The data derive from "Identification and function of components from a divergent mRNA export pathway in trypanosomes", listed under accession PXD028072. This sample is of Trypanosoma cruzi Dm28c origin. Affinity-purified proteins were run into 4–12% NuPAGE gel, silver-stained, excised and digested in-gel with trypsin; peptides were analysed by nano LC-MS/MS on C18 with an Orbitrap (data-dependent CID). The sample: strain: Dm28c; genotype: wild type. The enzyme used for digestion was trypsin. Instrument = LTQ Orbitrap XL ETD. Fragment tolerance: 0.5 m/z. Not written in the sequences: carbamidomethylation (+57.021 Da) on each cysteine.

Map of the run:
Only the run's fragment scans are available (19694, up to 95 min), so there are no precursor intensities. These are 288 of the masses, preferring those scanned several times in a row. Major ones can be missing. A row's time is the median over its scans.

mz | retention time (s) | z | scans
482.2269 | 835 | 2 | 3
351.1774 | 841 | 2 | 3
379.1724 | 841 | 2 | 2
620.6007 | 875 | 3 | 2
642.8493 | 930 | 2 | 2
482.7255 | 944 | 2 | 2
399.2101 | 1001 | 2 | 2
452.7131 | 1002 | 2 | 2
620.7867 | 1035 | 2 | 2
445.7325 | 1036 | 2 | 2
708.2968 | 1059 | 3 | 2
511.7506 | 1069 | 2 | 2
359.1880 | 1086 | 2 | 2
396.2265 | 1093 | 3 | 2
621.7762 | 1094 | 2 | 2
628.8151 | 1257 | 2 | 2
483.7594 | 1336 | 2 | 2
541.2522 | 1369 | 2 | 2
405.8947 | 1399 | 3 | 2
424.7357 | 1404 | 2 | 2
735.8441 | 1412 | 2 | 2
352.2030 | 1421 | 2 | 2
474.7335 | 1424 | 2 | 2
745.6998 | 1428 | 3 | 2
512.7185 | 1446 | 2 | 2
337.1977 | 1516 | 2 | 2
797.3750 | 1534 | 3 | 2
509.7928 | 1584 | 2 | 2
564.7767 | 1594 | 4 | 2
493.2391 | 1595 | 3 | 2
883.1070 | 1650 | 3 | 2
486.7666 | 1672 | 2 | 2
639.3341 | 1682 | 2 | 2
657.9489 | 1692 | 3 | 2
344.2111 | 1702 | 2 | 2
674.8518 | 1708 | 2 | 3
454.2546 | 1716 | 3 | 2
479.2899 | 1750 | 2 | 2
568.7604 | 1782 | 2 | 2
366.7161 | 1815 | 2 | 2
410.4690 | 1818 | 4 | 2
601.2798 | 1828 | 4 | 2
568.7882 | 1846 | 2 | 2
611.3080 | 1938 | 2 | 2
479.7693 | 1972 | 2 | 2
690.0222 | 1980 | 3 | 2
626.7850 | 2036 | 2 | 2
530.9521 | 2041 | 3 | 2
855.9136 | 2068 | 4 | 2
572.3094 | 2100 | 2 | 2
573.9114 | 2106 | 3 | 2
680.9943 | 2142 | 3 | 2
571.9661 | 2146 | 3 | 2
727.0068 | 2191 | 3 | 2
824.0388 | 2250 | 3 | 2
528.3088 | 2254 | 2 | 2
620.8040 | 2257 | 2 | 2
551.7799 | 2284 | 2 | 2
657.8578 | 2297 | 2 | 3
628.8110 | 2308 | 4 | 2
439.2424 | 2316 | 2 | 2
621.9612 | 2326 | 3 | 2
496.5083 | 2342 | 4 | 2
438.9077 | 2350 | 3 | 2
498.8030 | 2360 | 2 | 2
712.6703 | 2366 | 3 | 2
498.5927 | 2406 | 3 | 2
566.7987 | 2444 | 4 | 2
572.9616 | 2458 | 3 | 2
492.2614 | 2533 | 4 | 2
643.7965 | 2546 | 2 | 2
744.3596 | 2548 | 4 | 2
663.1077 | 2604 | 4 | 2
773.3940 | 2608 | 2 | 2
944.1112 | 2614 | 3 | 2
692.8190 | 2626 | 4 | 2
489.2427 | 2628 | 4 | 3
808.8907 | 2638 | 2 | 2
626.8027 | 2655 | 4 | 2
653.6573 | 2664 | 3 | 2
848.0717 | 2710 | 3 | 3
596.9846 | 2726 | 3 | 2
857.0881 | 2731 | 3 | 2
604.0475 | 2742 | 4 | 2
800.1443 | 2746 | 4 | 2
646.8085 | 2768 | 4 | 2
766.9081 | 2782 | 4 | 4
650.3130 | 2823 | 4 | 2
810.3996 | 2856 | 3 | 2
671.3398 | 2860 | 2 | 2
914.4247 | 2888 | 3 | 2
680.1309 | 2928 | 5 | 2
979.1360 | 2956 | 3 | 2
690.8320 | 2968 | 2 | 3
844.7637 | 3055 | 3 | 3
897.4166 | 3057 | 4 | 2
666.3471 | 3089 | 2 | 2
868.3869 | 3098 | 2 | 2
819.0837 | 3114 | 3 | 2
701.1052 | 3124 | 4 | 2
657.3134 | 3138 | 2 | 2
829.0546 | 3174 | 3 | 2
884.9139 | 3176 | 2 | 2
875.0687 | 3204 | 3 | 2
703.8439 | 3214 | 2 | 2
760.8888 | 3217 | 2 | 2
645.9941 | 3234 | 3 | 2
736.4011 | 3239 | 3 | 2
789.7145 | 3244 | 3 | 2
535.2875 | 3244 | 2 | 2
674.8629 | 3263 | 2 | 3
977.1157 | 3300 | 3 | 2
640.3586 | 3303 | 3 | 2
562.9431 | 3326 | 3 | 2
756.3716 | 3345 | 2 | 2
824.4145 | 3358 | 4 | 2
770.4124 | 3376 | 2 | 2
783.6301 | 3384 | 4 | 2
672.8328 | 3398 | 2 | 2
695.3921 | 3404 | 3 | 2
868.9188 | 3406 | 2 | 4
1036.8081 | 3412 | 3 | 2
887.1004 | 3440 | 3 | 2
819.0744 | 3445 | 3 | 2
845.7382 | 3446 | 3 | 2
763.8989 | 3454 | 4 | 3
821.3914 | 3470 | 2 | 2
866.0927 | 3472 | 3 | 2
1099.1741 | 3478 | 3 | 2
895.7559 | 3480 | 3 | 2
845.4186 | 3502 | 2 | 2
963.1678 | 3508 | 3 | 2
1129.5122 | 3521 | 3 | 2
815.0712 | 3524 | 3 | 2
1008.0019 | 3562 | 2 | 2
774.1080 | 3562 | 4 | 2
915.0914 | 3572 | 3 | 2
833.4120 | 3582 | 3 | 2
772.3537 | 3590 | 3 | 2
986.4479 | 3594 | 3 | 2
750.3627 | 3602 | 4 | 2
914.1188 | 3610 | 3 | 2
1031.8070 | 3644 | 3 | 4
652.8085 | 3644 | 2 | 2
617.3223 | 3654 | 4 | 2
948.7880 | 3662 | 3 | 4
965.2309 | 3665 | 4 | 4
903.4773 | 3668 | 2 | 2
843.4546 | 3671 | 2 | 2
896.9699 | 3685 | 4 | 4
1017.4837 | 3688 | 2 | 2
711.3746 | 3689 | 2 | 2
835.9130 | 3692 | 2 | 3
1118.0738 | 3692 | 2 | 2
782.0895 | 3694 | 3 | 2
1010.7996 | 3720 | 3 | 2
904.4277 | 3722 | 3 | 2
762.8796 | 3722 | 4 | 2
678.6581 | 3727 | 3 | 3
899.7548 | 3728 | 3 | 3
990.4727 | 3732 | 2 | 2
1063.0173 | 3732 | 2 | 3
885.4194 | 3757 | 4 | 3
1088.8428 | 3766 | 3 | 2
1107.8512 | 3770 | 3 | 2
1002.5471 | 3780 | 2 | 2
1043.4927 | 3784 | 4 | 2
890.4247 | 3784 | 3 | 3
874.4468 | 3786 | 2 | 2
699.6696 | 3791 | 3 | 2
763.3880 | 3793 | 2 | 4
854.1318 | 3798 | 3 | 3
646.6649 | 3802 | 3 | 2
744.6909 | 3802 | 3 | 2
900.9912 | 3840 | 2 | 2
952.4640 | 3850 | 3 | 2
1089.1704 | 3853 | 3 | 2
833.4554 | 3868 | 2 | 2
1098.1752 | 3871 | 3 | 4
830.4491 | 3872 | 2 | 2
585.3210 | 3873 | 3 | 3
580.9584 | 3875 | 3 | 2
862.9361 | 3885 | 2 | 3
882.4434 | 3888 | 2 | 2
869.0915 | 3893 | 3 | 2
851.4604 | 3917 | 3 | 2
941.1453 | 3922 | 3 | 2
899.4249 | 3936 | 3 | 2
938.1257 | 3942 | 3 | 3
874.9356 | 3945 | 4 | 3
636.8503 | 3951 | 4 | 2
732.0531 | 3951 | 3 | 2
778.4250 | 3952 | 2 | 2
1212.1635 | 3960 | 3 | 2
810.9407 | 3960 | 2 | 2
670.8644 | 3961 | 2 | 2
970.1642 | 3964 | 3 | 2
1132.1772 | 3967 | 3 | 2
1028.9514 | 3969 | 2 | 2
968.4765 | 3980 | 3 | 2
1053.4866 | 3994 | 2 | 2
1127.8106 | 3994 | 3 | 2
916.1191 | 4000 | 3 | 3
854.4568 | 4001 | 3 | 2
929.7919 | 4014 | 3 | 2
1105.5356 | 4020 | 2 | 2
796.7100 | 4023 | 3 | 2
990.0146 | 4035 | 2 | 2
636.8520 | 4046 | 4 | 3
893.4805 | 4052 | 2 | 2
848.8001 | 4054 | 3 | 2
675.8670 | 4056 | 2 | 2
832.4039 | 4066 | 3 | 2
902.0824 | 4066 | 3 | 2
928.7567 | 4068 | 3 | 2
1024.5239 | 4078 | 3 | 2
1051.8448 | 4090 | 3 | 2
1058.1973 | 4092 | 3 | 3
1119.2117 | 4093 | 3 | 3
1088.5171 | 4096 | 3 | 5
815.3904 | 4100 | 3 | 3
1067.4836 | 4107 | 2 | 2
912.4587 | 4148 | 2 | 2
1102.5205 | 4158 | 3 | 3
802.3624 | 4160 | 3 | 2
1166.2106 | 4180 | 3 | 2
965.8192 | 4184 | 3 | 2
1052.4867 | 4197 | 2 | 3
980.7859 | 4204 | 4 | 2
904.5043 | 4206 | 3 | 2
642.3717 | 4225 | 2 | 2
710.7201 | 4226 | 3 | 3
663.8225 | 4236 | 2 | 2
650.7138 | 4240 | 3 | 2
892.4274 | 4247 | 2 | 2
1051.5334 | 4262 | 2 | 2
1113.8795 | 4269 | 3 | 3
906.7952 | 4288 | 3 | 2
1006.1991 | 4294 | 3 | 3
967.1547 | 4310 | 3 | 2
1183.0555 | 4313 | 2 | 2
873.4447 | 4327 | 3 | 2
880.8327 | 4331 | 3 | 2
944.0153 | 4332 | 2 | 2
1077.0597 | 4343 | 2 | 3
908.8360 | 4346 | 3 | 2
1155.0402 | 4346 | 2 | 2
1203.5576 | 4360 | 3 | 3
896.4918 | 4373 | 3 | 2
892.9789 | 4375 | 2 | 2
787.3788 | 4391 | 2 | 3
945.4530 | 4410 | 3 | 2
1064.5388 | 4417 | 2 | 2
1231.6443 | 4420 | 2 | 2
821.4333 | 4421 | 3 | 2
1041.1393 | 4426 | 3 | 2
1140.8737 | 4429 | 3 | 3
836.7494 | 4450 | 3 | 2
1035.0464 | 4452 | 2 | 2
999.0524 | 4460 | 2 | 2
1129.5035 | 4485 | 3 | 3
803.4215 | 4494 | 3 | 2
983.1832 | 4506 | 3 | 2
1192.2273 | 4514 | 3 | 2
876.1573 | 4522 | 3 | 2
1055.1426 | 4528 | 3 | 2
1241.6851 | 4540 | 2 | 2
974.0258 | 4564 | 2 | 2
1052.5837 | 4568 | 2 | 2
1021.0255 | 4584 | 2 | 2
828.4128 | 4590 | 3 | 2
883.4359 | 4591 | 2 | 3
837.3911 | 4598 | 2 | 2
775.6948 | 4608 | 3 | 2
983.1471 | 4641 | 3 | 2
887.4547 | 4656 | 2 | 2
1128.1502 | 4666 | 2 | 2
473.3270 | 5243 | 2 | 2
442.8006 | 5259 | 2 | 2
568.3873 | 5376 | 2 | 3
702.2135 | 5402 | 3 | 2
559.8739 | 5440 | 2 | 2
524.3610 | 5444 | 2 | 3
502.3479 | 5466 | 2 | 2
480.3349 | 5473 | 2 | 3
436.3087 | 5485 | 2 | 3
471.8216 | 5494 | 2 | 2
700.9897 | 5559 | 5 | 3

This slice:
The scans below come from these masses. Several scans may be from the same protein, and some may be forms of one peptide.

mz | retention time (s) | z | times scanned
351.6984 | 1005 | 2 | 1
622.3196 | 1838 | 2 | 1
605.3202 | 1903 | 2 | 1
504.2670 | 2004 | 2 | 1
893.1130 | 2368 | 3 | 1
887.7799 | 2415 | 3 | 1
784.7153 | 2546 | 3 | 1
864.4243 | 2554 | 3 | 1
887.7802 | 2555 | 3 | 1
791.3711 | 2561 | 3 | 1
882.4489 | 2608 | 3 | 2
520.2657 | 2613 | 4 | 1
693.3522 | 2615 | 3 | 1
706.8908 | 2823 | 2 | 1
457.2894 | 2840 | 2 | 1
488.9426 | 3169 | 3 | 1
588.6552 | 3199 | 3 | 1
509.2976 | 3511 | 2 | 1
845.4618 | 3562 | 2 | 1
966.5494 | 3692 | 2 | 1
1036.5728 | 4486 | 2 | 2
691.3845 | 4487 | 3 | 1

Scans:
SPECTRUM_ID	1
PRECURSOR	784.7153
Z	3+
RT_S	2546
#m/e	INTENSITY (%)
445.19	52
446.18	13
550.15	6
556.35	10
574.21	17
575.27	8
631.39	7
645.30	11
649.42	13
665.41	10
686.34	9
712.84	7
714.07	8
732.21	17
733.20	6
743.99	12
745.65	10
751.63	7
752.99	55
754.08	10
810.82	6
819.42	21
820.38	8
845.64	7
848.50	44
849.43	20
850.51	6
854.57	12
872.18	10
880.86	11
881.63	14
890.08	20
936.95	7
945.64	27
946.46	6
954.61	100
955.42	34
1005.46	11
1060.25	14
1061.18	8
Assigned peaks: 445.19 (y4), 574.21 (y5), 645.30 (y6), 732.21 (y7), 819.42 (y8), 1005.46 (y10), 752.99 (y15++), 649.42 (b6), 848.50 (b8), 810.82 (b16++), 854.57 (b17++), 890.08 (b18++), 954.61 (b19++), 1060.25 (b21++), 556.35 (y5-H2O), 743.99 (y15-H2O++), 631.39 (b6-H2O), 665.41 (b13-H2O++), 845.64 (b17-H2O++), 446.18 (y4 M+1), 575.27 (y5 M+1), 733.20 (y7 M+1), 820.38 (y8 M+1), 849.43 (b8 M+1)
Assignment: HLVLSVQAPDGTEGESSAEPNSK, probability 99%
From: Uncharacterized protein (TCDM_08028, V5BD50)

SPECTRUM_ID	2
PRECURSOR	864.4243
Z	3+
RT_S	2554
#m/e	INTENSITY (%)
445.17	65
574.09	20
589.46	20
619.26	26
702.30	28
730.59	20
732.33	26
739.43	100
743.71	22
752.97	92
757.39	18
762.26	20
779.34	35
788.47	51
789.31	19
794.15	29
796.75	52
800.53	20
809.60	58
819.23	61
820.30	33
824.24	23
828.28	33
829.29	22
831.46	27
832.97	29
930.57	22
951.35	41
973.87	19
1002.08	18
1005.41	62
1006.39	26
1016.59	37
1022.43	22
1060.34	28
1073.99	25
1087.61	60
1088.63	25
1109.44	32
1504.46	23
Against scan 1, this peptide measures about 239.13 Da heavier. The peaks in common include that scan's y4, y7, y8, y10 and y15++. Moved by the same mass, divided by the ion's charge: scan 1's b8 to 1087.61 (b10 here), b16++ to 930.57 (b18++ here), b17++ to 973.87 (b19++ here), b19++ to 1073.99 (b21++ here).
Assigned peaks: 445.17 (y4), 732.33 (y7), 819.23 (y8), 1005.41 (y10), 1504.46 (y15), 752.97 (y15++), 788.47 (y16++), 1002.08 (y20++), 589.46 (b5), 702.30 (b6), 1016.59 (b9), 1087.61 (b10), 794.15 (b15++), 930.57 (b18++), 973.87 (b19++), 1073.99 (b21++), 820.30 (y8 M+1), 1006.39 (y10 M+1), 1088.63 (b10 M+1)
Assignment: [-17.0265]-QKHLVLSVQAPDGTEGESSAEPNSK, probability 90%
From: Uncharacterized protein (TCDM_08028, V5BD50)

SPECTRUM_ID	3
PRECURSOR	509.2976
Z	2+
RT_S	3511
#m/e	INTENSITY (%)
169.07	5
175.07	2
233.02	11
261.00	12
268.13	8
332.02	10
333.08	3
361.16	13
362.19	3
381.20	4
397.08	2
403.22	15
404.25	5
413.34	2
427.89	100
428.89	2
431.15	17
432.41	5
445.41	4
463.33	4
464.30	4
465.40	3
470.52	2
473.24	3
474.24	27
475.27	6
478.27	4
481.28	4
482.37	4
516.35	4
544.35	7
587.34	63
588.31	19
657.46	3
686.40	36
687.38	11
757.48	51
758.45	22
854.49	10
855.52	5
Assigned peaks: 175.07 (y1), 361.16 (y2), 474.24 (y3), 587.34 (y4), 686.40 (y5), 757.48 (y6), 854.49 (y7), 427.89 (y7++), 261.00 (b2), 332.02 (b3), 431.15 (b4), 544.35 (b5), 657.46 (b6), 233.02 (a2), 403.22 (a4), 516.35 (a5), 362.19 (y2 M+1), 475.27 (y3 M+1), 588.31 (y4 M+1), 687.38 (y5 M+1), 758.45 (y6 M+1), 855.52 (y7 M+1)
Assignment: YPAVLLWR, probability 99%
From: Uncharacterized protein (TCDM_08028, V5BD50)

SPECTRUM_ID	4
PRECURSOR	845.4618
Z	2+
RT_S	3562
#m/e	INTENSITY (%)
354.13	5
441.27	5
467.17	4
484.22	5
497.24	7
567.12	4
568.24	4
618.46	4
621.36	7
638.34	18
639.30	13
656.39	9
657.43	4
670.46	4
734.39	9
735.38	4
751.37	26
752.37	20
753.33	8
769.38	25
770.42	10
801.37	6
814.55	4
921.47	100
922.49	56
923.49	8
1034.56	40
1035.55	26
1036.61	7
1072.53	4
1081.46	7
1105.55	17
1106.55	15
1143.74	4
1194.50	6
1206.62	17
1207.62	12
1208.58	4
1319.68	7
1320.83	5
Assigned peaks: 921.47 (y9), 1034.56 (y10), 1105.55 (y11), 1206.62 (y12), 1319.68 (y13), 484.22 (b6), 656.39 (b8), 769.38 (b9), 621.36 (y6-NH3), 354.13 (b5-NH3), 467.17 (b6-NH3), 567.12 (b7-H2O), 751.37 (b9-H2O), 638.34 (y6 or b8-H2O), 657.43 (b8 M+1), 770.42 (b9 M+1), 922.49 (y9 M+1), 1106.55 (y11 M+1), 1207.62 (y12 M+1), 1320.83 (y13 M+1)
Assignment: GANGALTALPSVYSLAGK, probability 90%
From: Uncharacterized protein (TCDM_08028, V5BD50)

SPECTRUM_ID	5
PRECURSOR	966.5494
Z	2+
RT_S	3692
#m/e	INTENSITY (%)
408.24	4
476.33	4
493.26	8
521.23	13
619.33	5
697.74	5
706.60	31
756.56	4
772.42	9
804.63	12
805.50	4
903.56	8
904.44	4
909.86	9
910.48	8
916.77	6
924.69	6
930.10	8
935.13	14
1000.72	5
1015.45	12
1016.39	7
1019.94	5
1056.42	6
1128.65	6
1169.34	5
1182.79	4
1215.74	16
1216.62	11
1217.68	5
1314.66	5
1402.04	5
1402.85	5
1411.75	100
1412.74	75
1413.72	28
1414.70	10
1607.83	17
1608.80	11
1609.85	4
Assigned peaks: 772.42 (y7), 1015.45 (y9), 1128.65 (y10), 1215.74 (y11), 1314.66 (y12), 1411.75 (y13), 706.60 (y13++), 1607.83 (y15), 804.63 (y15++), 909.86 (y17++), 521.23 (b5), 493.26 (a5), 1016.39 (y9 M+1), 1216.62 (y11 M+1), 1412.74 (y13 M+1), 1608.80 (y15 M+1)
Assignment: LPNPVPVSLNESQLGVLR, probability 90%
From: MEX67-like NTF2-like domain-containing protein (TCDM_04475, V5BQG4)

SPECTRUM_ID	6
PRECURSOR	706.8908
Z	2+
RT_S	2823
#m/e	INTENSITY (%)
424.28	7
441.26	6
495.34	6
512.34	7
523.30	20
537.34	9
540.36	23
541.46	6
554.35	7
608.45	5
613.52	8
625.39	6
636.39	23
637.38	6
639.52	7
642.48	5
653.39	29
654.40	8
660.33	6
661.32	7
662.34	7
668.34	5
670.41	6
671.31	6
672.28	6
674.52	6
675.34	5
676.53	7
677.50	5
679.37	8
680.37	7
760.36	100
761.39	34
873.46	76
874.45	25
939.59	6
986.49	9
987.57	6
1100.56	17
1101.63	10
Assigned peaks: nothing assigned
Assignment: unidentified

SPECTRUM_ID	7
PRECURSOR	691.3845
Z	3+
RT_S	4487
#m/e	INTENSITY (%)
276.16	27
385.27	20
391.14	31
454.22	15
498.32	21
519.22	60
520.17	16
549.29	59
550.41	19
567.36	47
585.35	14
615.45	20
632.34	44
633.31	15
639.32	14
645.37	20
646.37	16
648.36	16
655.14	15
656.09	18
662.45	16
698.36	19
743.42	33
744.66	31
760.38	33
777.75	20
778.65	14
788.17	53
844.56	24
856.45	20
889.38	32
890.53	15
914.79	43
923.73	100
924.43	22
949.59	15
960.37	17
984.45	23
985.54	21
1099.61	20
Assigned peaks: 276.16 (y2), 391.14 (y3), 519.22 (y4), 632.34 (y5), 760.38 (y6), 889.38 (y7), 960.37 (y8), 639.32 (y11++), 788.17 (y14++), 844.56 (y15++), 923.73 (y17++), 385.27 (b4), 498.32 (b5), 585.35 (b6), 698.36 (b7), 777.75 (b15++), 949.59 (b18++), 567.36 (b6-H2O), 520.17 (y4 M+1), 633.31 (y5 M+1), 890.53 (y7 M+1)
Assignment: IISAISIPLGFAEQLQDTR, probability 99%
From: Glutaredoxin domain-containing protein (TCDM_12000, V5AYZ4)

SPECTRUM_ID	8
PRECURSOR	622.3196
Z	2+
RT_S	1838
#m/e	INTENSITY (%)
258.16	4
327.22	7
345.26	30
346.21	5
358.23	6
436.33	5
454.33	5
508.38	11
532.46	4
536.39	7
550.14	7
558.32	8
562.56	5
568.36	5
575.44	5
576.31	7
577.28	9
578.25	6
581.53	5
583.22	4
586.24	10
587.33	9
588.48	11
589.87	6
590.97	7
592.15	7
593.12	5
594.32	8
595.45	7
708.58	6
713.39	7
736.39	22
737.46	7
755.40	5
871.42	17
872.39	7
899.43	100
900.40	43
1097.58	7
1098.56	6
Assigned peaks: 345.26 (y3), 508.38 (y4), 536.39 (b4), 736.39 (b6), 899.43 (b7), 1097.58 (b9), 327.22 (y3-H2O), 871.42 (a7), 737.46 (b6 M+1), 900.40 (b7 M+1), 1098.56 (b9 M+1)
Assignment: YRSESLYPTK, probability 90%
From: Uncharacterized protein (TCDM_08028, V5BD50)

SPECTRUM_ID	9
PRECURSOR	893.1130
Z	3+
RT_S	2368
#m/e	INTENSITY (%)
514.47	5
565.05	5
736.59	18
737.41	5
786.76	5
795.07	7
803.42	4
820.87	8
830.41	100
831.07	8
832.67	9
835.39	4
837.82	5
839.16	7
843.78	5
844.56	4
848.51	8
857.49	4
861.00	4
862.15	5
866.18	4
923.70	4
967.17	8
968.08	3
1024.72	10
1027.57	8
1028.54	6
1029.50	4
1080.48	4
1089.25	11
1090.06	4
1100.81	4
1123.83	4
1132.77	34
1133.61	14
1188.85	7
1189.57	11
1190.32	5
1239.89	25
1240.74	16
Assigned peaks: 843.78 (y8), 514.47 (y10++), 565.05 (y11++), 736.59 (y14++), 837.82 (y16++), 923.70 (y18++), 967.17 (y19++), 1024.72 (y20++), 1089.25 (y21++), 1132.77 (y22++), 1189.57 (y23++), 1239.89 (y24++), 832.67 (b8), 1188.85 (b12-H2O)
Assignment: AQTLSEDSATTTPM[+15.9949]VTPSSVSPKPTK, probability 99%
From: Uncharacterized protein (TCDM_08028, V5BD50)

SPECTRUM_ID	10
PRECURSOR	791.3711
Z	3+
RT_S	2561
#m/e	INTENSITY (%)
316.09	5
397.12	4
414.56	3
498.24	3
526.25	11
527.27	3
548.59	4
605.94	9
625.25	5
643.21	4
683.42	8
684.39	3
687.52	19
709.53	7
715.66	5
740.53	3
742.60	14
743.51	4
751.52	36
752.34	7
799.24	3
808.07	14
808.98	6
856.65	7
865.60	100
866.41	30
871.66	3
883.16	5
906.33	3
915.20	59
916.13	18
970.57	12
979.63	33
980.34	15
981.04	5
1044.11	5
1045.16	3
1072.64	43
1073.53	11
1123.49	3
Assigned peaks: 683.42 (y7), 548.59 (y11++), 605.94 (y12++), 687.52 (y13++), 751.52 (y14++), 808.07 (y15++), 865.60 (y16++), 915.20 (y17++), 979.63 (y18++), 1044.11 (y19++), 1072.64 (y20++), 643.21 (b6), 980.34 (b18++), 498.24 (y5-NH3), 970.57 (y18-H2O++), 526.25 (b5-H2O), 625.25 (b6-H2O), 742.60 (y14-H2O++ or y21-H2O+++), 527.27 (b5-H2O M+1), 684.39 (y7 M+1)
Assignment: EVGEEVDIQYDSTHSPATPAAR, probability 99%
From: Uncharacterized protein (TCDM_08028, V5BD50)

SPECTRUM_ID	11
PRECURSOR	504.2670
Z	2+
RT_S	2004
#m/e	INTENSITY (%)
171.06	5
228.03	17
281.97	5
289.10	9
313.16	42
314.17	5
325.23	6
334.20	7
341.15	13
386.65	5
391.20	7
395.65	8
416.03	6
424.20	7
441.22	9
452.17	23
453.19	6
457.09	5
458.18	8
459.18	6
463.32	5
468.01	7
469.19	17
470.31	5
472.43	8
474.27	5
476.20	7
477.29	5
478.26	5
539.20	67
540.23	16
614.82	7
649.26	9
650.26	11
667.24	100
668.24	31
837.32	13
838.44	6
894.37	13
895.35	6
Assigned peaks: 289.10 (y2), 452.17 (y3), 539.20 (y4), 667.24 (y5), 334.20 (y5++), 837.32 (y7), 894.37 (y8), 171.06 (b2), 228.03 (b3), 341.15 (b4), 469.19 (b5), 649.26 (y5-H2O), 650.26 (y5-NH3), 313.16 (a4), 441.22 (a5), 453.19 (y3 M+1), 470.31 (b5 M+1), 540.23 (y4 M+1), 668.24 (y5 M+1), 838.44 (y7 M+1), 895.35 (y8 M+1)
Assignment: LGGIQSYNR, probability 99%
From: Uncharacterized protein (TCDM_08028, V5BD50)

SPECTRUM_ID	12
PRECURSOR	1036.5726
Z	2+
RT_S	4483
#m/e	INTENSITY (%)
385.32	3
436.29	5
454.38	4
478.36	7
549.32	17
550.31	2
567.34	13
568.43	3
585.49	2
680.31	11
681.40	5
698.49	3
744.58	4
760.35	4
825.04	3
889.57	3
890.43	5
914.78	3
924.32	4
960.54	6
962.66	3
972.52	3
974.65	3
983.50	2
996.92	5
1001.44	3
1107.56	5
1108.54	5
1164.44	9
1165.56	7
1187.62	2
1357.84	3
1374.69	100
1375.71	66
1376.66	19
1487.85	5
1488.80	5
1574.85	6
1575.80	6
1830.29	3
Same neutral mass as scan 7, in a different charge state and at about the same time. Shared peaks include that scan's b4, b6, b7, y6, y7 and y8.
Assigned peaks: 760.35 (y6), 889.57 (y7), 960.54 (y8), 1107.56 (y9), 1164.44 (y10), 1374.69 (y12), 1487.85 (y13), 744.58 (y13++), 1574.85 (y14), 385.32 (b4), 585.49 (b6), 698.49 (b7), 1357.84 (y12-NH3), 567.34 (b6-H2O), 680.31 (b7-H2O), 568.43 (b6-H2O M+1), 1165.56 (y10 M+1), 1375.71 (y12 M+1), 1488.80 (y13 M+1), 1575.80 (y14 M+1)
Assignment: IISAISIPLGFAEQLQDTR, probability 99%
From: Glutaredoxin domain-containing protein (TCDM_12000, V5AYZ4)

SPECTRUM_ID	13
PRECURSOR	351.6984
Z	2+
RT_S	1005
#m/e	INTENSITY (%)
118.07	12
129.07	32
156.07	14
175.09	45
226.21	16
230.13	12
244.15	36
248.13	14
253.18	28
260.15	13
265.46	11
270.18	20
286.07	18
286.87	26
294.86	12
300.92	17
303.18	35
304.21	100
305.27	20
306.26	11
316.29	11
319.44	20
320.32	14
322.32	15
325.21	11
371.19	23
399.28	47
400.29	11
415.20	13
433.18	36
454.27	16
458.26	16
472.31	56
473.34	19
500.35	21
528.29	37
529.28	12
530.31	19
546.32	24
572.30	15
Assigned peaks: nothing assigned
Assignment: none found

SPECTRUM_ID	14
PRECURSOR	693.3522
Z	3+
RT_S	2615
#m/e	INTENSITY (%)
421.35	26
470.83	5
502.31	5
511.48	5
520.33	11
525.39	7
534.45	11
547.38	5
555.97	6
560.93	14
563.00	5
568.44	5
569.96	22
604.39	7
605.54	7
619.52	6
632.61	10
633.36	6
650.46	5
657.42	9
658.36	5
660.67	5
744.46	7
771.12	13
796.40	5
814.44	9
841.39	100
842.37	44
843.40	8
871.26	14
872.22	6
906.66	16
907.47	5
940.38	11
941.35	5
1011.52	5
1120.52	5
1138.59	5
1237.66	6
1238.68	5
Assigned peaks: 657.42 (y7), 744.46 (y8), 841.39 (y9), 421.35 (y9++), 940.38 (y10), 470.83 (y10++), 1011.52 (y11), 555.97 (y12++), 604.39 (y13++), 632.61 (y14++), 771.12 (y16++), 906.66 (y19++), 650.46 (y20+++), 814.44 (b7), 534.45 (b10++), 1138.59 (b11), 569.96 (b11++), 1237.66 (b12), 619.52 (b12++), 520.33 (b5-H2O), 796.40 (b7-H2O), 525.39 (b10-H2O++), 1120.52 (b11-H2O), 560.93 (b11-H2O++), 871.26 (y18++ or b8), 658.36 (y7 M+1), 842.37 (y9 M+1), 941.35 (y10 M+1), 1238.68 (b12 M+1)
Assignment: EHASLYLGPVAVPSSGGSGHR, probability 99%
From: Uncharacterized protein (TCDM_08028, V5BD50)

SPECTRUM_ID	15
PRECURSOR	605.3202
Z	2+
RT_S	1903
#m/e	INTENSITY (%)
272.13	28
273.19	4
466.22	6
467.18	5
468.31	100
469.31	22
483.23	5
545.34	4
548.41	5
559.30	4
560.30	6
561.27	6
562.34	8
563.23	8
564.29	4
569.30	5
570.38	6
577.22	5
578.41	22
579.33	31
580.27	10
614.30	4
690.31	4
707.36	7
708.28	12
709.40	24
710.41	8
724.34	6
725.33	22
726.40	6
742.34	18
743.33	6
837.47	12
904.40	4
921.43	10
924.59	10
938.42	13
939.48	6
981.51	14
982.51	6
Assigned peaks: 272.13 (y2), 468.31 (y4), 709.40 (y6), 837.47 (y7), 924.59 (y8), 981.51 (y9), 548.41 (y10++), 614.30 (b6), 742.34 (b7), 938.42 (b9), 579.33 (y5-NH3), 483.23 (b5-H2O), 724.34 (b7-H2O), 725.33 (b7-NH3), 921.43 (b9-NH3), 469.31 (y4 M+1), 580.27 (y5-NH3 M+1), 710.41 (y6 M+1), 726.40 (b7-NH3 M+1), 743.33 (b7 M+1), 939.48 (b9 M+1), 982.51 (y9 M+1)
Assignment: NNGSQLQPVPR, probability 99%
From: Uncharacterized protein (TCDM_08028, V5BD50)

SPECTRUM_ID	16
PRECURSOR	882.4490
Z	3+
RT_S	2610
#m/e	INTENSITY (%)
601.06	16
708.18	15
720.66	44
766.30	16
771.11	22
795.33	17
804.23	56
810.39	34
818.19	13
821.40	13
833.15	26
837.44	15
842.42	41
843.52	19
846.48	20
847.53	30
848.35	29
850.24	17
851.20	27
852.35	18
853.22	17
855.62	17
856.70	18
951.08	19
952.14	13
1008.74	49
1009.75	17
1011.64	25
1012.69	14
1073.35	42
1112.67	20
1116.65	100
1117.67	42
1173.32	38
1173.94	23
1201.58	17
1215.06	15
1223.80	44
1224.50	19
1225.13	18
Assigned peaks: 1011.64 (y10), 1112.67 (y11), 720.66 (y14++), 771.11 (y15++), 821.40 (y16++), 951.08 (y19++), 1008.74 (y20++), 1073.35 (y21++), 1116.65 (y22++), 1173.32 (y23++), 1223.80 (y24++), 818.19 (b16++), 1012.69 (y10 M+1)
Assignment: AQTLSEDSATTTPMVTPSSVAPKPTK, probability 90%
From: a variant or close relative of Uncharacterized protein (TCDM_08028, V5BD50)

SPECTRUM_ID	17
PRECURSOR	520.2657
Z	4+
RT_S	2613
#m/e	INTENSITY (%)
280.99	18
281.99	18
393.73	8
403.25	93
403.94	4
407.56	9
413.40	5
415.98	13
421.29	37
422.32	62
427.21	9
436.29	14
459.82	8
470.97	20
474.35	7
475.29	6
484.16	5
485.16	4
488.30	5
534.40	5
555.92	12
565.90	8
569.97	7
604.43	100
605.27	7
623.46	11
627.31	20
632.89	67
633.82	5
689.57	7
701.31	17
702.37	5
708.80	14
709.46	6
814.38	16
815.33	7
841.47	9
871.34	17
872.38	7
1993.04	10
Same neutral mass as scan 14, in a different charge state and at about the same time. The peaks in common include scan 14's b10++, b11++, y9, y9++, y10++, y12++, y13++ and y14++.
Assigned peaks: 841.47 (y9), 421.29 (y9++), 470.97 (y10++), 555.92 (y12++), 604.43 (y13++), 403.25 (y13+++), 632.89 (y14++), 422.32 (y14+++), 689.57 (y15++), 701.31 (b6), 814.38 (b7), 407.56 (b7++), 871.34 (b8), 436.29 (b8++), 534.40 (b10++), 569.97 (b11++), 427.21 (b8-H2O++), 815.33 (b7 M+1), 872.38 (b8 M+1)
Assignment: EHASLYLGPVAVPSSGGSGHR, probability 90%
From: Uncharacterized protein (TCDM_08028, V5BD50)

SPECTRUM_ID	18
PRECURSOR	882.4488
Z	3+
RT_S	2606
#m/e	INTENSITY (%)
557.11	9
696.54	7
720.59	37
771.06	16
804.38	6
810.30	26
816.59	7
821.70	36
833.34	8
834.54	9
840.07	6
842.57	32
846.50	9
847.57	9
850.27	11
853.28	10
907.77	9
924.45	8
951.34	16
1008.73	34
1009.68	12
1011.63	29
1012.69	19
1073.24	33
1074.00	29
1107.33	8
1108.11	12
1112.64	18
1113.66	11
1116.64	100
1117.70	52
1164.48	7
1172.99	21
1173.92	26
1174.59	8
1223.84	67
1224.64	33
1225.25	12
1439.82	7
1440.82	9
The same precursor as scan 16 and at about the same time. Recurring here: that scan's y15++, y16++, y19++, y20++, y21++, y22++, y23++ and y24++.
Assigned peaks: 1011.63 (y10), 1112.64 (y11), 557.11 (y11++), 1439.82 (y14), 720.59 (y14++), 771.06 (y15++), 821.70 (y16++), 907.77 (y18++), 951.34 (y19++), 1008.73 (y20++), 1073.24 (y21++), 1116.64 (y22++), 1172.99 (y23++), 1223.84 (y24++), 804.38 (a8), 1012.69 (y10 M+1), 1113.66 (y11 M+1)
Assignment: AQTLSEDSATTTPMVTPSSVAPKPTK, probability 90%
From: a variant or close relative of Uncharacterized protein (TCDM_08028, V5BD50)

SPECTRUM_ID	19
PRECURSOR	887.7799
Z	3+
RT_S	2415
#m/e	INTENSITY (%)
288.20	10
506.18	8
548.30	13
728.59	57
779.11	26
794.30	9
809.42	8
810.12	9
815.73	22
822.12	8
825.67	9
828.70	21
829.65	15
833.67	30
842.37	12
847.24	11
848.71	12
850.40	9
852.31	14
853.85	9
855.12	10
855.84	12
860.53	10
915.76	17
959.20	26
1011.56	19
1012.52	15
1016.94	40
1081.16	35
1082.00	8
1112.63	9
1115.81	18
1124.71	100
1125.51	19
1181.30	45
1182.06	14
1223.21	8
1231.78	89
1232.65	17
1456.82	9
Relative to scan 16, this peptide measures about 15.99 Da heavier. Shared peaks include that scan's y10 and y11. Moved by the same mass, divided by the ion's charge: that scan's y14++ to 728.59, y15++ to 779.11, y19++ to 959.20, y20++ to 1016.94, y21++ to 1081.16.
Assigned peaks: 1011.56 (y10), 506.18 (y10++), 1112.63 (y11), 728.59 (y14++), 779.11 (y15++), 915.76 (y18++), 959.20 (y19++), 1016.94 (y20++), 1081.16 (y21++), 1124.71 (y22++), 1181.30 (y23++), 1231.78 (y24++), 809.42 (y8-H2O), 1012.52 (y10 M+1)
Assignment: AQTLSEDSATTTPM[+15.9949]VTPSSVAPKPTK, probability 90%
From: a variant or close relative of Uncharacterized protein (TCDM_08028, V5BD50)

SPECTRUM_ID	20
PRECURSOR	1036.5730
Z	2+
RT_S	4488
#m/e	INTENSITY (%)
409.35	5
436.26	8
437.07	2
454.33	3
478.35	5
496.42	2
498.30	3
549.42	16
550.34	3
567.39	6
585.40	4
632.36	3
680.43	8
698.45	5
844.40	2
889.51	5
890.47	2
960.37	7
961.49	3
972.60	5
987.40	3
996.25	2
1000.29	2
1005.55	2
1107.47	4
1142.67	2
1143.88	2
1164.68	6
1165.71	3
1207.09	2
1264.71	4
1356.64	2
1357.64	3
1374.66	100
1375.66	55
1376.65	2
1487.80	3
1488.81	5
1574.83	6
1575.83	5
Same neutral mass as scan 7, in a different charge state and at about the same time. The peaks in common include that scan's b5, b6, b7, y5, y7 and y8.
Assigned peaks: 632.36 (y5), 889.51 (y7), 960.37 (y8), 1107.47 (y9), 1164.68 (y10), 1374.66 (y12), 1487.80 (y13), 1574.83 (y14), 498.30 (b5), 585.40 (b6), 698.45 (b7), 1356.64 (y12-H2O), 1357.64 (y12-NH3), 567.39 (b6-H2O), 680.43 (b7-H2O), 890.47 (y7 M+1), 961.49 (y8 M+1), 1375.66 (y12 M+1), 1575.83 (y14 M+1)
Assignment: IISAISIPLGFAEQLQDTR, probability 99%
From: Glutaredoxin domain-containing protein (TCDM_12000, V5AYZ4)

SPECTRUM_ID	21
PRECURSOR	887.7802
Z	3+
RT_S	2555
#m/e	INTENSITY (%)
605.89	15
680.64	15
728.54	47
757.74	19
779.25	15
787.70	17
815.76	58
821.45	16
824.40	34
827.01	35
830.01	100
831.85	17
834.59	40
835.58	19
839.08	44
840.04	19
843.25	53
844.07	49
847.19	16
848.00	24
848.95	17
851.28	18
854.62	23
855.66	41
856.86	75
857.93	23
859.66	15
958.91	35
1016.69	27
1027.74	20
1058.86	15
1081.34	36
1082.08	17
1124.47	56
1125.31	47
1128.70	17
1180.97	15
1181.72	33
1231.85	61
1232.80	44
Relative to scan 9, the neutral mass is about 16.00 Da lighter. Shifted by that mass, divided by the ion's charge: that scan's y14++ to 728.54, y19++ to 958.91, y20++ to 1016.69, y21++ to 1081.34, y22++ to 1124.47.
Assigned peaks: 843.25 (y8), 1027.74 (y10), 1128.70 (y11), 728.54 (y14++), 779.25 (y15++), 958.91 (y19++), 1016.69 (y20++), 1081.34 (y21++), 1124.47 (y22++), 1180.97 (y23++), 1231.85 (y24++)
Assignment: AQTLSEDSATTTPMVTPSSVSPKPTK, probability 90%
From: Uncharacterized protein (TCDM_08028, V5BD50)

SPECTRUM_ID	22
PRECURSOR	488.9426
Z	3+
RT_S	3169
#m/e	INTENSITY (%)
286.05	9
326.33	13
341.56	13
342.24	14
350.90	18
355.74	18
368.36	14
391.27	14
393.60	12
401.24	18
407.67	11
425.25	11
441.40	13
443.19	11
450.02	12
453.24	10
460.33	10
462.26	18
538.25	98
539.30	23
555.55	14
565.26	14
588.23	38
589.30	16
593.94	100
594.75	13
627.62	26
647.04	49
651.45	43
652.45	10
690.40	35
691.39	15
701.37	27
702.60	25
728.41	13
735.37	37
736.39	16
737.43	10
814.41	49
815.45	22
Assigned peaks: 391.27 (y3), 538.25 (y4), 651.45 (y5), 326.33 (y5++), 647.04 (y11++), 701.37 (b7), 814.41 (b8), 407.67 (b8++), 342.24 (b7-H2O++), 539.30 (y4 M+1), 652.45 (y5 M+1), 815.45 (b8 M+1)
Assignment: ATVKGEDLIFIMK, probability 99%
From: Uncharacterized protein (TCDM_08028, V5BD50)

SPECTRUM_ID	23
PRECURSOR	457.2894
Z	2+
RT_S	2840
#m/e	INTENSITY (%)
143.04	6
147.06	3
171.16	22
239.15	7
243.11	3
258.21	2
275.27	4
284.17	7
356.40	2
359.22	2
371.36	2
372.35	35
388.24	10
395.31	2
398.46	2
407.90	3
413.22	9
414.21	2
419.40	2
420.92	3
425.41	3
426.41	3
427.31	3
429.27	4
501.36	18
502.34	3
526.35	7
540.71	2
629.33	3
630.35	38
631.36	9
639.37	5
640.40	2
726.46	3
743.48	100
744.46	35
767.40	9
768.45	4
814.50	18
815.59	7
Assigned peaks: 147.06 (y1), 275.27 (y2), 388.24 (y3), 501.36 (y4), 630.35 (y5), 743.48 (y6), 372.35 (y6++), 814.50 (y7), 407.90 (y7++), 171.16 (b2), 284.17 (b3), 413.22 (b4), 526.35 (b5), 639.37 (b6), 767.40 (b7), 258.21 (y2-NH3), 726.46 (y6-NH3), 395.31 (b4-H2O), 143.04 (a2), 414.21 (b4 M+1), 502.34 (y4 M+1), 631.36 (y5 M+1), 640.40 (b6 M+1), 744.46 (y6 M+1), 768.45 (b7 M+1), 815.59 (y7 M+1)
Assignment: VALEILQK, probability 99%
From: Uncharacterized protein (TCDM_08028, V5BD50)

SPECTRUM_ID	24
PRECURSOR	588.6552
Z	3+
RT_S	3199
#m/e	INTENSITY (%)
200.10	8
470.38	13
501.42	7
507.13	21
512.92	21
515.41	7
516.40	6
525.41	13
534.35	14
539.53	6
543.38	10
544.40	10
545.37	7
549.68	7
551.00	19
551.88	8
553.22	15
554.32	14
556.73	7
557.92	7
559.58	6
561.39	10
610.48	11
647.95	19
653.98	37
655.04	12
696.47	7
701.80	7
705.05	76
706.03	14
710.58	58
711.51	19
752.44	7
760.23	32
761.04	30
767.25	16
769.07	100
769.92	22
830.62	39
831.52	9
Assigned peaks: 515.41 (y5), 534.35 (y10++), 647.95 (y12++), 705.05 (y13++), 769.07 (y14++), 551.00 (y15+++), 556.73 (b10++), 710.58 (b13++), 767.25 (b14++), 525.41 (y10-H2O++), 200.10 (a2), 470.38 (y9++ or b4)
Assignment: NLQNNLQSLSHVALGR, probability 90%
From: MEX67-like NTF2-like domain-containing protein (TCDM_04475, V5BQG4)

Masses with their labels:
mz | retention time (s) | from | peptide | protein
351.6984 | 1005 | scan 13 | unassigned | -
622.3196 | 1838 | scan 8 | YRSESLYPTK | Uncharacterized protein (V5BD50)
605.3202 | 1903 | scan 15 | NNGSQLQPVPR | Uncharacterized protein (V5BD50)
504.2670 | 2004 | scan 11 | LGGIQSYNR | Uncharacterized protein (V5BD50)
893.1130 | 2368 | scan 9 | AQTLSEDSATTTPM[+15.9949]VTPSSVSPKPTK | Uncharacterized protein (V5BD50)
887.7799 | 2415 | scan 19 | AQTLSEDSATTTPM[+15.9949]VTPSSVAPKPTK | a variant or close relative of Uncharacterized protein (V5BD50)
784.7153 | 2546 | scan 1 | HLVLSVQAPDGTEGESSAEPNSK | Uncharacterized protein (V5BD50)
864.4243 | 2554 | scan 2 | [-17.0265]-QKHLVLSVQAPDGTEGESSAEPNSK | Uncharacterized protein (V5BD50)
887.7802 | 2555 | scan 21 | AQTLSEDSATTTPMVTPSSVSPKPTK | Uncharacterized protein (V5BD50)
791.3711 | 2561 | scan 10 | EVGEEVDIQYDSTHSPATPAAR | Uncharacterized protein (V5BD50)
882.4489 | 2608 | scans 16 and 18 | AQTLSEDSATTTPMVTPSSVAPKPTK | a variant or close relative of Uncharacterized protein (V5BD50)
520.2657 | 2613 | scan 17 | EHASLYLGPVAVPSSGGSGHR | Uncharacterized protein (V5BD50)
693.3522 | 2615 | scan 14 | EHASLYLGPVAVPSSGGSGHR | Uncharacterized protein (V5BD50)
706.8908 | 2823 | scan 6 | unassigned | -
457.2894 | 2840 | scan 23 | VALEILQK | Uncharacterized protein (V5BD50)
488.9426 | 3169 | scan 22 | ATVKGEDLIFIMK | Uncharacterized protein (V5BD50)
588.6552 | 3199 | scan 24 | NLQNNLQSLSHVALGR | MEX67-like NTF2-like domain-containing protein (V5BQG4)
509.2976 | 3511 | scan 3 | YPAVLLWR | Uncharacterized protein (V5BD50)
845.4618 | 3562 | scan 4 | GANGALTALPSVYSLAGK | Uncharacterized protein (V5BD50)
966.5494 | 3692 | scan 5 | LPNPVPVSLNESQLGVLR | MEX67-like NTF2-like domain-containing protein (V5BQG4)
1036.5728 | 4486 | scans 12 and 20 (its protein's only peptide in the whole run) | IISAISIPLGFAEQLQDTR | Glutaredoxin domain-containing protein (V5AYZ4) (rests on one peptide)
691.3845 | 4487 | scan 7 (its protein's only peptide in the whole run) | IISAISIPLGFAEQLQDTR | Glutaredoxin domain-containing protein (V5AYZ4) (rests on one peptide)

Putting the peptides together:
- Scans 1, 2, 3, 4, 8, 9, 10, 11, 14, 15, 16, 17, 18, 19, 21, 22 and 23: 13 peptides of Uncharacterized protein (TCDM_08028, V5BD50) or of its close relatives.
- Scans 5 and 24: 2 peptides of MEX67-like NTF2-like domain-containing protein (TCDM_04475, V5BQG4). These scans cover residues 235-252 and 327-342 of its 530 residues.